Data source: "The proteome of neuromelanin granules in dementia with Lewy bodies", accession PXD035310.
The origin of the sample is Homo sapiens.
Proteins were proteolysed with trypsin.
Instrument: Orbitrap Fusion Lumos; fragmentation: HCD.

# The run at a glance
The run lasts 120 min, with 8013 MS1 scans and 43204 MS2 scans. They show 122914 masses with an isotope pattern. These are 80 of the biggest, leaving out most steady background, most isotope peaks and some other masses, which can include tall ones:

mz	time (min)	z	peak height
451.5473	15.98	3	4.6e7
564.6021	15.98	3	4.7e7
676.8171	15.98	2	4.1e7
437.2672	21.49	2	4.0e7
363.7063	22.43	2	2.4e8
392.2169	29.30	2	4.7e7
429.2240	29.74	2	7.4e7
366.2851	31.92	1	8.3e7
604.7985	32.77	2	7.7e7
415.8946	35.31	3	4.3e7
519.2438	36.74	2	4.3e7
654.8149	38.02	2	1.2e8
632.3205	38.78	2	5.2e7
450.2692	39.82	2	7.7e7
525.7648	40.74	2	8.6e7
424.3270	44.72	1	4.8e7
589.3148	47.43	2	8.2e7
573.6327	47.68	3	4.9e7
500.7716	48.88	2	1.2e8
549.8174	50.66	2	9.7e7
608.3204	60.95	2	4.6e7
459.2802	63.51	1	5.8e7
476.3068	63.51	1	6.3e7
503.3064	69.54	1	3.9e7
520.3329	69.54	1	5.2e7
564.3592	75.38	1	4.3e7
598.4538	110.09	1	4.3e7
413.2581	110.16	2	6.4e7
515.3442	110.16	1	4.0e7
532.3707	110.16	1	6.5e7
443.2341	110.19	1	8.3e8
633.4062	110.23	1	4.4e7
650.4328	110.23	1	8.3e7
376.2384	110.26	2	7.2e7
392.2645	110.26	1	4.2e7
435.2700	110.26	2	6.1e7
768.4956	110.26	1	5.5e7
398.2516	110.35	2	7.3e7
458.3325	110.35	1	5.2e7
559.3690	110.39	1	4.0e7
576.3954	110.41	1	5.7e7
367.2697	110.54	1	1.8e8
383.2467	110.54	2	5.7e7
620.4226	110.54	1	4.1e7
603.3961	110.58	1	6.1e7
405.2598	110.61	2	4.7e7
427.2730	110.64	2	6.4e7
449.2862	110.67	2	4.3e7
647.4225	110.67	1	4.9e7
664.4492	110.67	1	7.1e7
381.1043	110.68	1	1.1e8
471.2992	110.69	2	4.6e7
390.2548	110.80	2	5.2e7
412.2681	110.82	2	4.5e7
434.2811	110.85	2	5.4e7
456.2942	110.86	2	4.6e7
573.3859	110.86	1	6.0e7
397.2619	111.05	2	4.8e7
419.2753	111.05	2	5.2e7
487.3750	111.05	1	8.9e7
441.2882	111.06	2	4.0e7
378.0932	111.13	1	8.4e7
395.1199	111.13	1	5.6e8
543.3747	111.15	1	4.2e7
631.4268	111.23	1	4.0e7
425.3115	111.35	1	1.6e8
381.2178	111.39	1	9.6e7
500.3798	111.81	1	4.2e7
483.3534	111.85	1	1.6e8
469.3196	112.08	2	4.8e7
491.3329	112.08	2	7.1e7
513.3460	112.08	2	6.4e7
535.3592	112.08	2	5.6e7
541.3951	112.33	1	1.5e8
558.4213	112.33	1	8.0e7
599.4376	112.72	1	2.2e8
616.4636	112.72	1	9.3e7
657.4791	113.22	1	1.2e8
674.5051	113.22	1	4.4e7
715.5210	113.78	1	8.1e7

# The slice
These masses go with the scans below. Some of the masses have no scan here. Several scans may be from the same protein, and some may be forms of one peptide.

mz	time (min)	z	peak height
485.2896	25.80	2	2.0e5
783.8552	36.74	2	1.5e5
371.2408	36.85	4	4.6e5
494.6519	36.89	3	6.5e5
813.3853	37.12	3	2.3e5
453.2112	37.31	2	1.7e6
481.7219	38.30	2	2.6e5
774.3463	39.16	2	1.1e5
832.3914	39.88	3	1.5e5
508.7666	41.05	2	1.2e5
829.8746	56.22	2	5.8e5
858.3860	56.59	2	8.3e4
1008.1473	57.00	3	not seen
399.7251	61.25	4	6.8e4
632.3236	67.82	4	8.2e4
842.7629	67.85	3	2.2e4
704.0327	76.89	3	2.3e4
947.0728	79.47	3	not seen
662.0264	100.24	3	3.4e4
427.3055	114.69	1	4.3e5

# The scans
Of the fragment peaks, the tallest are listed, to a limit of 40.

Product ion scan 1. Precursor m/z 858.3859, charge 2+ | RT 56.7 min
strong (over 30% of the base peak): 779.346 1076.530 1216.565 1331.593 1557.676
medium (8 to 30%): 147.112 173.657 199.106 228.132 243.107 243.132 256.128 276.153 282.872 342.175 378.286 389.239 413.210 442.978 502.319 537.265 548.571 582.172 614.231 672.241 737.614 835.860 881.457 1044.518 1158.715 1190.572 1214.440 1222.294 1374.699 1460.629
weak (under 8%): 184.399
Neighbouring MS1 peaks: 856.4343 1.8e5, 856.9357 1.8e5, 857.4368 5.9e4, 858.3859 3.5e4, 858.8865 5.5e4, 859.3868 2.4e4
What each peak is: 147.112 (y1+); 276.153 (y2+); 389.239 (y3+); 502.319 (y4+); 881.457 (y7+); 1044.518 (y8+); 1216.565 (y10+); 1331.593 (y11+); 1460.629 (y12+); 1557.676 (y13+); 779.346 (y13++); 256.128 (b2+); 672.241 (b6+); 1214.440 (b10+); 228.132 (a2+); 243.132 (internal EI)
Proposed sequence: [+57.0215]-TPEDGDYSYEIIEK (confidence 85%); alternatively none of these (confidence 15%)
Protein: Microtubule-associated protein 1B (MAP1B, P46821)

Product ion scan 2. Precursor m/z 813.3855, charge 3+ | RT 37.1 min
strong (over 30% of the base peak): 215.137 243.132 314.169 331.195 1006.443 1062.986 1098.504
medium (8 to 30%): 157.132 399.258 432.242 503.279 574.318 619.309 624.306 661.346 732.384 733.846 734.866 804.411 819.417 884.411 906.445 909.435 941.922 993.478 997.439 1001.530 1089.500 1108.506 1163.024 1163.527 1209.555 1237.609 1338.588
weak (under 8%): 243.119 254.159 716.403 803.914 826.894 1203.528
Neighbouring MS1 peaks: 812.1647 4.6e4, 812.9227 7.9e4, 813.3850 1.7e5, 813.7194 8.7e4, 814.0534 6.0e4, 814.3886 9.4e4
What each peak is: 331.195 (y3+); 432.242 (y4+); 503.279 (y5+); 574.318 (y6+); 661.346 (y7+); 732.384 (y8+); 819.417 (y9+); 906.445 (y10+); 993.478 (y11+); 1108.506 (y12+); 1209.555 (y13+); 1338.588 (y14+); 733.846 (y15++); 826.894 (y17++); 884.411 (y18++); 941.922 (y19++); 1006.443 (y20++); 1062.986 (y21++); 1098.504 (y22++); 1163.024 (y23++); 243.132 (b2+); 314.169 (b3+); 997.439 (y20-H2O++); 1089.500 (y22-H2O++); 215.137 (a2+); 1163.527 (y23++ isotope)
Proposed sequence: LEAIEDDSVKETDSSSASAATPSK (confidence 99%)
Protein: Ubiquitin carboxyl-terminal hydrolase 14 (USP14, P54578)

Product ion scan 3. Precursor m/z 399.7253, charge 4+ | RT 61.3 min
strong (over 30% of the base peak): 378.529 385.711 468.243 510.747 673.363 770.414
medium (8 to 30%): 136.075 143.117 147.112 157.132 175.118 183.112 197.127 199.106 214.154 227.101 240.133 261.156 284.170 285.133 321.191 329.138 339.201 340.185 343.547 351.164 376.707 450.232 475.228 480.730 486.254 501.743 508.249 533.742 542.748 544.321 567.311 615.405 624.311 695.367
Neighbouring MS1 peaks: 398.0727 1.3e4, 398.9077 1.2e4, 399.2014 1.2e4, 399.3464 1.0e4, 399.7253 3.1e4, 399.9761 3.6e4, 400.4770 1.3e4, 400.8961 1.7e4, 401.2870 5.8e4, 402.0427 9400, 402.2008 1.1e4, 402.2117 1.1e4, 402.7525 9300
What each peak is: 147.112 (y1+); 284.170 (y2+); 544.321 (y4+); 673.363 (y5+); 770.414 (y6+); 385.711 (y6++); 486.254 (b4+); 376.707 (y6-H2O++); 240.133 (b2-H2O+); 339.201 (b3-H2O+); 340.185 (b3-NH3+); 468.243 (b4-H2O+); 567.311 (b5-H2O+); 695.367 (b6-H2O+); 199.106 (internal PE-CO); 227.101 (internal PE); 261.156 (internal LF); 285.133 (internal FH); 624.311 (internal PELFH)
Proposed sequence: EKVEVQLPELFHK (confidence 99%)
Protein: Voltage-gated potassium channel subunit beta-2 (KCNAB2, Q13303)

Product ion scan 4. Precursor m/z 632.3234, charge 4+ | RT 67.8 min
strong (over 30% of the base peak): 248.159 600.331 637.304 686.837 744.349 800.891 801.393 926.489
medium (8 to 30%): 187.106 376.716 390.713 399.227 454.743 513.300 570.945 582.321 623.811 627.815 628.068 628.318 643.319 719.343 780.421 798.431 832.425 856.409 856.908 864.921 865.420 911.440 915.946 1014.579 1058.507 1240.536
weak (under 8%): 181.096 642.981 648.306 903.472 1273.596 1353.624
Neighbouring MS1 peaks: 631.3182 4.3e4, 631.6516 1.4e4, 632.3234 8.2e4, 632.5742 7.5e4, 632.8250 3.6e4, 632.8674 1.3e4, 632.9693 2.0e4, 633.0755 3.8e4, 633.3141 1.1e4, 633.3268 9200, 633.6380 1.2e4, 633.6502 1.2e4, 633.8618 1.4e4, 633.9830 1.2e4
What each peak is: 248.159 (y2+); 911.440 (y8+); 1058.507 (y9+); 1273.596 (y11+); 637.304 (y11++); 686.837 (y12++); 744.349 (y13++); 800.891 (y14++); 864.921 (y15++); 642.981 (y17+++); 513.300 (b5+); 600.331 (b6+); 798.431 (b8+); 926.489 (b9+); 856.409 (y15-NH3++); 582.321 (b6-H2O+); 780.421 (b8-H2O+); 390.713 (b8-H2O++); 454.743 (b9-H2O++); 627.815 (parent-H2O++++); 628.068 (parent-NH3++++); 187.106 (internal VS); 628.318 (parent-NH3++++ isotope); 643.319 (y17+++ isotope); 801.393 (y14++ isotope); 856.908 (y15-NH3++ isotope); 865.420 (y15++ isotope)
Proposed sequence: KLGDVSPTQIDVSQFGSFKEDTK (confidence 90%)
Protein: Microtubule-associated protein 1B (MAP1B, P46821)

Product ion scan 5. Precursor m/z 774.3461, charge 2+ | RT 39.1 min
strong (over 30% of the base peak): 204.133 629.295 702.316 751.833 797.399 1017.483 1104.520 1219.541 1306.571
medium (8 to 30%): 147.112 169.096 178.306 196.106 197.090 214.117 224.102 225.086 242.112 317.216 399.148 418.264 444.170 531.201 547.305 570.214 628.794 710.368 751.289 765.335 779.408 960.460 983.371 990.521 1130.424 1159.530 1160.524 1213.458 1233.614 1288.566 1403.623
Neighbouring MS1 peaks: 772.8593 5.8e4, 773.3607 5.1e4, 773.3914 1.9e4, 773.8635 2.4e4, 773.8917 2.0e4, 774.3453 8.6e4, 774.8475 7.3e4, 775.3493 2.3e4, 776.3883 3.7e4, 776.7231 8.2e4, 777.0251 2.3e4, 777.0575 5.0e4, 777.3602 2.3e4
What each peak is: 147.112 (y1+); 204.133 (y2+); 317.216 (y3+); 418.264 (y4+); 547.305 (y5+); 710.368 (y6+); 797.399 (y7+); 960.460 (y8+); 1017.483 (y9+); 1104.520 (y10+); 1219.541 (y11+); 1306.571 (y12+); 1403.623 (y13+); 702.316 (y13++); 242.112 (b2+); 444.170 (b4+); 531.201 (b5+); 751.289 (b7+); 1130.424 (b10+); 1288.566 (y12-H2O+); 224.102 (b2-H2O+); 570.214 (b6-H2O+); 983.371 (b9-H2O+); 1213.458 (b11-H2O+); 214.117 (a2+); 765.335 (parent-H2O++)
Proposed sequence: [+57.0215]-SPSDSGYSYETIGK (confidence 80%); alternatively none of these (confidence 20%)
Protein: Microtubule-associated protein 1B (MAP1B, P46821), if the peptide is right

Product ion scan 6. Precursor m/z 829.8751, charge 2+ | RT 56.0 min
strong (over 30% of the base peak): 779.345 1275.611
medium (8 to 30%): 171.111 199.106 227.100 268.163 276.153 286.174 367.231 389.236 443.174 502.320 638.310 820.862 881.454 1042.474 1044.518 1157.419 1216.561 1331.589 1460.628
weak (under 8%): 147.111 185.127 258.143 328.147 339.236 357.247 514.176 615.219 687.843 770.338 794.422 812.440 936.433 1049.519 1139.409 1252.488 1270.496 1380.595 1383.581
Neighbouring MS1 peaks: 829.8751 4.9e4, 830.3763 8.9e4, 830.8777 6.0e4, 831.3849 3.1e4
Compared with scan 1, this peptide measures about 57.02 Da lighter. Recurring here: scan 1's y3+, y4+, y7+, y8+, y10+, y11+, y12+ and y13++. Shifted by that mass: scan 1's b2+ to 199.106, b6+ to 615.219, b10+ to 1157.419.
What each peak is: 147.111 (y1+); 276.153 (y2+); 389.236 (y3+); 502.320 (y4+); 794.422 (y6+); 881.454 (y7+); 1044.518 (y8+); 1216.561 (y10+); 1331.589 (y11+); 1460.628 (y12+); 779.345 (y13++); 199.106 (b2+); 328.147 (b3+); 443.174 (b4+); 615.219 (b6+); 1157.419 (b10+); 1270.496 (b11+); 1383.581 (b12+); 258.143 (y2-H2O+); 770.338 (y13-H2O++); 1139.409 (b10-H2O+); 1252.488 (b11-H2O+); 171.111 (a2+); 820.862 (parent-H2O++); 227.100 (internal PE); 514.176 (internal PEDGD)
Proposed sequence: TPEDGDYSYEIIEK (confidence 99%)
Protein: Microtubule-associated protein 1B (MAP1B, P46821)

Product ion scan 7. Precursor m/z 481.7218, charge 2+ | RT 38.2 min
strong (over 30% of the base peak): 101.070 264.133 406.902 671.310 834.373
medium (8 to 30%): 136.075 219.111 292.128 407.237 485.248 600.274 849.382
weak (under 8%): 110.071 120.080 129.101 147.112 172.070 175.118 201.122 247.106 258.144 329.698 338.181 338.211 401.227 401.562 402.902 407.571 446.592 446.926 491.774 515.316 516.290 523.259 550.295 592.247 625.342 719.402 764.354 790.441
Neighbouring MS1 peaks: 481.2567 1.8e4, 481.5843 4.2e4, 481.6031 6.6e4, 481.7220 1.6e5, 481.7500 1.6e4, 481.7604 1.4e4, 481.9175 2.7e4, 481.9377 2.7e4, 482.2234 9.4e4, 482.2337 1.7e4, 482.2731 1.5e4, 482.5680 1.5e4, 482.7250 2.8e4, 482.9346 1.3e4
What each peak is: 175.118 (y1+); 338.181 (y2+); 485.248 (y3+); 600.274 (y4+); 671.310 (y5+); 834.373 (y6+); 292.128 (b2+); 101.070 (a1+); 264.133 (a2+); 120.080 (imm(F)); 136.075 (imm(Y))
Proposed sequence: [+57.0215]-AYADFYR (confidence 85%); alternatively none of these (confidence 15%)
Protein: Cytochrome c oxidase subunit 6C (COX6C, P09669)

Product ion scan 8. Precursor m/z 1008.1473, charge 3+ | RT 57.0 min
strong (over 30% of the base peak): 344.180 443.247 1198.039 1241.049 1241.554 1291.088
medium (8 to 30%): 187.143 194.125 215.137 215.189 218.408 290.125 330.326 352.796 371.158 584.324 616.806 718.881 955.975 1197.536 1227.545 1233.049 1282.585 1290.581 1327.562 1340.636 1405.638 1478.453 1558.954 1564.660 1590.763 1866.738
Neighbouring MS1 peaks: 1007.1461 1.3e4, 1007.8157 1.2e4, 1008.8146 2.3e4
What each peak is: 1227.545 (y10+); 1197.536 (y22++); 1241.049 (y23++); 1290.581 (y24++); 215.137 (b2+); 344.180 (b3+); 443.247 (b4+); 187.143 (a2+); 1241.554 (y23++ isotope); 1291.088 (y24++ isotope)
Proposed sequence: TLEVVSPSQSVTGSAGH[+57.0215]TPYYQSPTDEK (confidence 30%); alternatively none of these (confidence 70%)
Protein: Microtubule-associated protein 1B (MAP1B, P46821), if the peptide is right

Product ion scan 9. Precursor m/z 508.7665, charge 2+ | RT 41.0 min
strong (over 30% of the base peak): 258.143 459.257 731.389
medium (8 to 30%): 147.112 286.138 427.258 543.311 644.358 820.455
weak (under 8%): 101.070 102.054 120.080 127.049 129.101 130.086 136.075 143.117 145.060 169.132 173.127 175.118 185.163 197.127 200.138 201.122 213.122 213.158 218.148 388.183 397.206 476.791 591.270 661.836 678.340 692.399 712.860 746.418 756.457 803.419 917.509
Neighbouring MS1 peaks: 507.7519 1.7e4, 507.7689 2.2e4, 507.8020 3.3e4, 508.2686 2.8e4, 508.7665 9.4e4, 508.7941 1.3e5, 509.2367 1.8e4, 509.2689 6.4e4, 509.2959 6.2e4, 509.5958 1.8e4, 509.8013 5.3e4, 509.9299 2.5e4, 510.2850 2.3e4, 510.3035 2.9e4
What each peak is: 147.112 (y1+); 543.311 (y5+); 644.358 (y6+); 731.389 (y7+); 286.138 (b2+); 129.101 (y1-H2O+); 130.086 (y1-NH3+); 145.060 (a1+); 258.143 (a2+); 173.127 (internal LS-CO); 201.122 (internal LS); 397.206 (internal PGLE); 102.054 (imm(E))
Proposed sequence: [+57.0215]-DLSTPGLEK (confidence 65%); alternatively D[+57.0215]LSTPGLEK (confidence 5%); alternatively none of these (confidence 30%)
Protein: Microtubule-associated protein 1B (MAP1B, P46821), if the peptide is right

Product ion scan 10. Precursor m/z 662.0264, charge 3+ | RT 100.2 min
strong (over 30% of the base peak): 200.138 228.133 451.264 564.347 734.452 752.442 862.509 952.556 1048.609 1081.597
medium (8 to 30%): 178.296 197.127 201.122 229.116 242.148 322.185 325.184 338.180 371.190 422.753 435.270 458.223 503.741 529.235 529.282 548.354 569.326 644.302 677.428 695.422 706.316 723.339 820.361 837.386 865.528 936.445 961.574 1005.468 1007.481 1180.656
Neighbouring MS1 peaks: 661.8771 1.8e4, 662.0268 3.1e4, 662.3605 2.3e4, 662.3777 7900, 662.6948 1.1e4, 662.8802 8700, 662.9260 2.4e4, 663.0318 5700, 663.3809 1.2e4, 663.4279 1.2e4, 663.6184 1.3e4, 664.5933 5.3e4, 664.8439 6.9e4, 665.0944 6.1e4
What each peak is: 338.180 (y2+); 451.264 (y3+); 564.347 (y4+); 677.428 (y5+); 734.452 (y6+); 862.509 (y7+); 961.574 (y8+); 1048.609 (y9+); 228.133 (b2+); 723.339 (b6+); 837.386 (b7+); 936.445 (b8+); 706.316 (b6-NH3+); 820.361 (b7-NH3+); 1005.468 (b9-H2O+); 200.138 (a2+)
Proposed sequence: [+57.0215]-GLYQGFNVSVQGIIIYR (confidence 50%); alternatively none of these (confidence 50%)
Protein: ADP/ATP translocase 1 (SLC25A4, P12235) (or a close relative), if the peptide is right

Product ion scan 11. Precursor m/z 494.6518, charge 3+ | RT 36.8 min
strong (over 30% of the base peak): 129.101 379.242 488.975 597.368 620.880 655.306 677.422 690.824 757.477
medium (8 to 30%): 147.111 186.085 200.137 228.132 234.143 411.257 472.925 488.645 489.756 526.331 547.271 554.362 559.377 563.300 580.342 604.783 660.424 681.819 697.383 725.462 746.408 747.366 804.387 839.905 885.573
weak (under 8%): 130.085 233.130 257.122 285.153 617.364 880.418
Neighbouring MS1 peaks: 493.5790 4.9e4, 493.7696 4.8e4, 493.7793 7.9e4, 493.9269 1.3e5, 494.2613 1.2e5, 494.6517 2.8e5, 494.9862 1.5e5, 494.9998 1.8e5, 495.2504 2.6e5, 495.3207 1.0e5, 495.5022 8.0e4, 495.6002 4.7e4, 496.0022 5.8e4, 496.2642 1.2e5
What each peak is: 147.111 (y1+); 234.143 (y2+); 559.377 (y5+); 660.424 (y6+); 757.477 (y7+); 379.242 (y7++); 885.573 (y8+); 620.880 (y12++); 677.422 (y13++); 526.331 (b5+); 597.368 (b6+); 725.462 (b7+); 129.101 (y1-H2O+); 130.085 (y1-NH3+); 580.342 (b6-NH3+); 488.645 (parent-H2O+++); 488.975 (parent-NH3+++); 200.137 (internal AK); 228.132 (internal NL); 285.153 (internal LGN); 411.257 (internal PTVI)
Proposed sequence: KLGNLAKPTVIISK (confidence 99%)
Protein: Myelin P2 protein (PMP2, P02689)

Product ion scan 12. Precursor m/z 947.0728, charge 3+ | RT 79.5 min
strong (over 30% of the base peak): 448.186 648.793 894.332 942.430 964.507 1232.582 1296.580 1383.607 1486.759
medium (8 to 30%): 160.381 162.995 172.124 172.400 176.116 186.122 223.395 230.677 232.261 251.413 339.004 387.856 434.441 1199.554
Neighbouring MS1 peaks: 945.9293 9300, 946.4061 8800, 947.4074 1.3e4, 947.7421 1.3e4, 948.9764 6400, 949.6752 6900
What each peak is: 942.430 (y8+); 1296.580 (y11+); 648.793 (y11++); 1383.607 (y12+); 1232.582 (y11-CH4SO+)
Proposed sequence: SEQSSM[+15.9949]SIEFGQESPEQSLAM[+15.9949]DFSR (confidence 60%); alternatively none of these (confidence 40%)
Protein: Microtubule-associated protein 1B (MAP1B, P46821), if the peptide is right

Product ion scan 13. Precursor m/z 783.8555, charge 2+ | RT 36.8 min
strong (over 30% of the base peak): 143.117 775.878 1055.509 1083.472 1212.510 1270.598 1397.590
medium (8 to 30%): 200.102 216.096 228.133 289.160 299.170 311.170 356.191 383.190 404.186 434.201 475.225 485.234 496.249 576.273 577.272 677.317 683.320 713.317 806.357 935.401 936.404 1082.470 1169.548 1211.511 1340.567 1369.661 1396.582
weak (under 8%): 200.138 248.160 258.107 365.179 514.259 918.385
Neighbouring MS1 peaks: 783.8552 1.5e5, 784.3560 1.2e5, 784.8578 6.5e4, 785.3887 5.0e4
What each peak is: 289.160 (y2+); 404.186 (y3+); 475.225 (y4+); 576.273 (y5+); 677.317 (y6+); 806.357 (y7+); 935.401 (y8+); 1082.470 (y9+); 1211.511 (y10+); 1396.582 (y12+); 228.133 (b2+); 356.191 (b3+); 485.234 (b4+); 143.117 (a1+); 200.138 (a2+)
Proposed sequence: [+57.0215]-LGQEFEETTADNR (confidence 85%); alternatively none of these (confidence 15%)
Protein: Myelin P2 protein (PMP2, P02689)

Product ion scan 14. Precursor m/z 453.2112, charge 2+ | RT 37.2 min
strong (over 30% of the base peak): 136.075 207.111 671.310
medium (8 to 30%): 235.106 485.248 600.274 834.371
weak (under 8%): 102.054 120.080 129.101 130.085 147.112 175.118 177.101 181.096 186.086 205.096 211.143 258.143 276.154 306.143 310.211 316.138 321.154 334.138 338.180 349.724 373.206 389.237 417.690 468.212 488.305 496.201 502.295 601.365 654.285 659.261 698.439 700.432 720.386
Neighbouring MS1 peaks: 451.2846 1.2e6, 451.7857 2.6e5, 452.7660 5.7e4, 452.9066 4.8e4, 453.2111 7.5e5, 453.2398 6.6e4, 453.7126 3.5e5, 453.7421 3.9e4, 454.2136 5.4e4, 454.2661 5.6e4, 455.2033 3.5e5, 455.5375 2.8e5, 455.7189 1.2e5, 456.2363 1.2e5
Compared with scan 7, the neutral mass is about 57.02 Da lighter. Shared peaks include that scan's y1+, y2+, y3+, y4+, y5+ and y6+. Moved by the same mass: that scan's b2+ to 235.106.
What each peak is: 175.118 (y1+); 338.180 (y2+); 485.248 (y3+); 600.274 (y4+); 671.310 (y5+); 834.371 (y6+); 417.690 (y6++); 235.106 (b2+); 306.143 (b3+); 321.154 (y2-NH3+); 654.285 (y5-NH3+); 207.111 (a2+); 334.138 (internal ADF); 120.080 (imm(F)); 136.075 (imm(Y))
Proposed sequence: AYADFYR (confidence 99%)
Protein: Cytochrome c oxidase subunit 6C (COX6C, P09669)

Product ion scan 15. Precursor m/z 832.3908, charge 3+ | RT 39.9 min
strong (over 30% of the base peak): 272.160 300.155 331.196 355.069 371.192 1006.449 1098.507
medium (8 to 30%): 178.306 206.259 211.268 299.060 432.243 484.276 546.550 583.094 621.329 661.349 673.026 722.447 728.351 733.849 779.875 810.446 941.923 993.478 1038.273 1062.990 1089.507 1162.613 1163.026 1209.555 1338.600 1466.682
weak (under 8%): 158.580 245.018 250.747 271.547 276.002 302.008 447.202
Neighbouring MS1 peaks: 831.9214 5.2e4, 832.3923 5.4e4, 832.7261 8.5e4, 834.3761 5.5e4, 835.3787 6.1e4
Against scan 2, the neutral mass is about 57.02 Da heavier. The peaks in common include scan 2's y13+, y14+, y15++, y19++, y20++, y21++, y22++ and y23++. Moved by the same mass: scan 2's b2+ to 300.155, b3+ to 371.192.
What each peak is: 331.196 (y3+); 432.243 (y4+); 661.349 (y7+); 993.478 (y11+); 1209.555 (y13+); 1338.600 (y14+); 1466.682 (y15+); 733.849 (y15++); 941.923 (y19++); 1006.449 (y20++); 1062.990 (y21++); 1098.507 (y22++); 1163.026 (y23++); 300.155 (b2+); 371.192 (b3+); 484.276 (b4+); 1089.507 (y22-H2O++); 272.160 (a2+)
Proposed sequence: [+57.0215]-LEAIEDDSVKETDSSSASAATPSK (confidence 80%); alternatively none of these (confidence 20%)
Protein: Ubiquitin carboxyl-terminal hydrolase 14 (USP14, P54578), if the peptide is right

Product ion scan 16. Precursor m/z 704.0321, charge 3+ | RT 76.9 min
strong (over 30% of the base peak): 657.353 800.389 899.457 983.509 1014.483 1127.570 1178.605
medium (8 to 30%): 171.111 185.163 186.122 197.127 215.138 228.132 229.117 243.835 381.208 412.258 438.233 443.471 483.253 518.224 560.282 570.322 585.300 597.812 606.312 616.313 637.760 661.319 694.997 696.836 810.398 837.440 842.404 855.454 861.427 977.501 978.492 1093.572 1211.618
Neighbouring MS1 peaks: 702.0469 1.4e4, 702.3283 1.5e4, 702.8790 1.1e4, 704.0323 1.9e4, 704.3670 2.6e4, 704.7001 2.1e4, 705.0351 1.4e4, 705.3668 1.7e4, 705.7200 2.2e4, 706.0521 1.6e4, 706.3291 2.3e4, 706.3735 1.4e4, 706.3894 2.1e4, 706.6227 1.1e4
What each peak is: 381.208 (y3+); 438.233 (y4+); 585.300 (y5+); 800.389 (y7+); 899.457 (y8+); 1014.483 (y9+); 1127.570 (y10+); 186.122 (b1+); 570.322 (b5+); 657.353 (b6+); 855.454 (b8+); 983.509 (b9+); 1211.618 (b11+); 606.312 (b11++); 837.440 (b8-H2O+); 483.253 (b9-H2O++); 171.111 (internal LG); 229.117 (internal ID)
Proposed sequence: [+57.0215]-KLGDVSPTQIDVSQFGSFK (confidence 60%); alternatively K[+57.0215]LGDVSPTQIDVSQFGSFK (confidence 25%); alternatively none of these (confidence 15%)
Protein: Microtubule-associated protein 1B (MAP1B, P46821)

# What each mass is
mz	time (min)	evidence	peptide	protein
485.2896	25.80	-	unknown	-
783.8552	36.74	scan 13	[+57.0215]-LGQEFEETTADNR	PMP2
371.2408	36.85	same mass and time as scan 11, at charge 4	KLGNLAKPTVIISK	PMP2
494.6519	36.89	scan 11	KLGNLAKPTVIISK	PMP2
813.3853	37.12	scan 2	LEAIEDDSVKETDSSSASAATPSK	USP14
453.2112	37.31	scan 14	AYADFYR	COX6C
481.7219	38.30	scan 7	[+57.0215]-AYADFYR	COX6C
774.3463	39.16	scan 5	[+57.0215]-SPSDSGYSYETIGK (uncertain)	MAP1B, if the peptide is right
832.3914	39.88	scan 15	[+57.0215]-LEAIEDDSVKETDSSSASAATPSK (uncertain)	USP14, if the peptide is right
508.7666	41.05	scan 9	[+57.0215]-DLSTPGLEK (uncertain)	MAP1B, if the peptide is right
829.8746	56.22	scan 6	TPEDGDYSYEIIEK	MAP1B
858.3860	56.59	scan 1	[+57.0215]-TPEDGDYSYEIIEK	MAP1B
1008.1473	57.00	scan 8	TLEVVSPSQSVTGSAGH[+57.0215]TPYYQSPTDEK (only a guess)	MAP1B, if the peptide is right
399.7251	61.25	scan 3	EKVEVQLPELFHK	KCNAB2
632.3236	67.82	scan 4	KLGDVSPTQIDVSQFGSFKEDTK	MAP1B
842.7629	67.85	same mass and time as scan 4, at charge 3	KLGDVSPTQIDVSQFGSFKEDTK	MAP1B
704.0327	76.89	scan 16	[+57.0215]-KLGDVSPTQIDVSQFGSFK (site uncertain)	MAP1B
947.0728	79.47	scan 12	SEQSSM[+15.9949]SIEFGQESPEQSLAM[+15.9949]DFSR (uncertain)	MAP1B, if the peptide is right
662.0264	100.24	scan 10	[+57.0215]-GLYQGFNVSVQGIIIYR (uncertain)	SLC25A4 (or a close relative), if the peptide is right
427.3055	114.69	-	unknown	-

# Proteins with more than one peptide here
- Scans 1, 4, 6 and 16: 3 peptides of Microtubule-associated protein 1B (MAP1B, P46821). These scans cover residues 1496-1518 and 1932-1945 of its 2468 residues. Scans 5, 8, 9 and 12 may belong here too.
- Scans 11 and 13: 2 peptides of Myelin P2 protein (PMP2, P02689). These scans cover residues 32-45 and 67-79 of its 132 residues.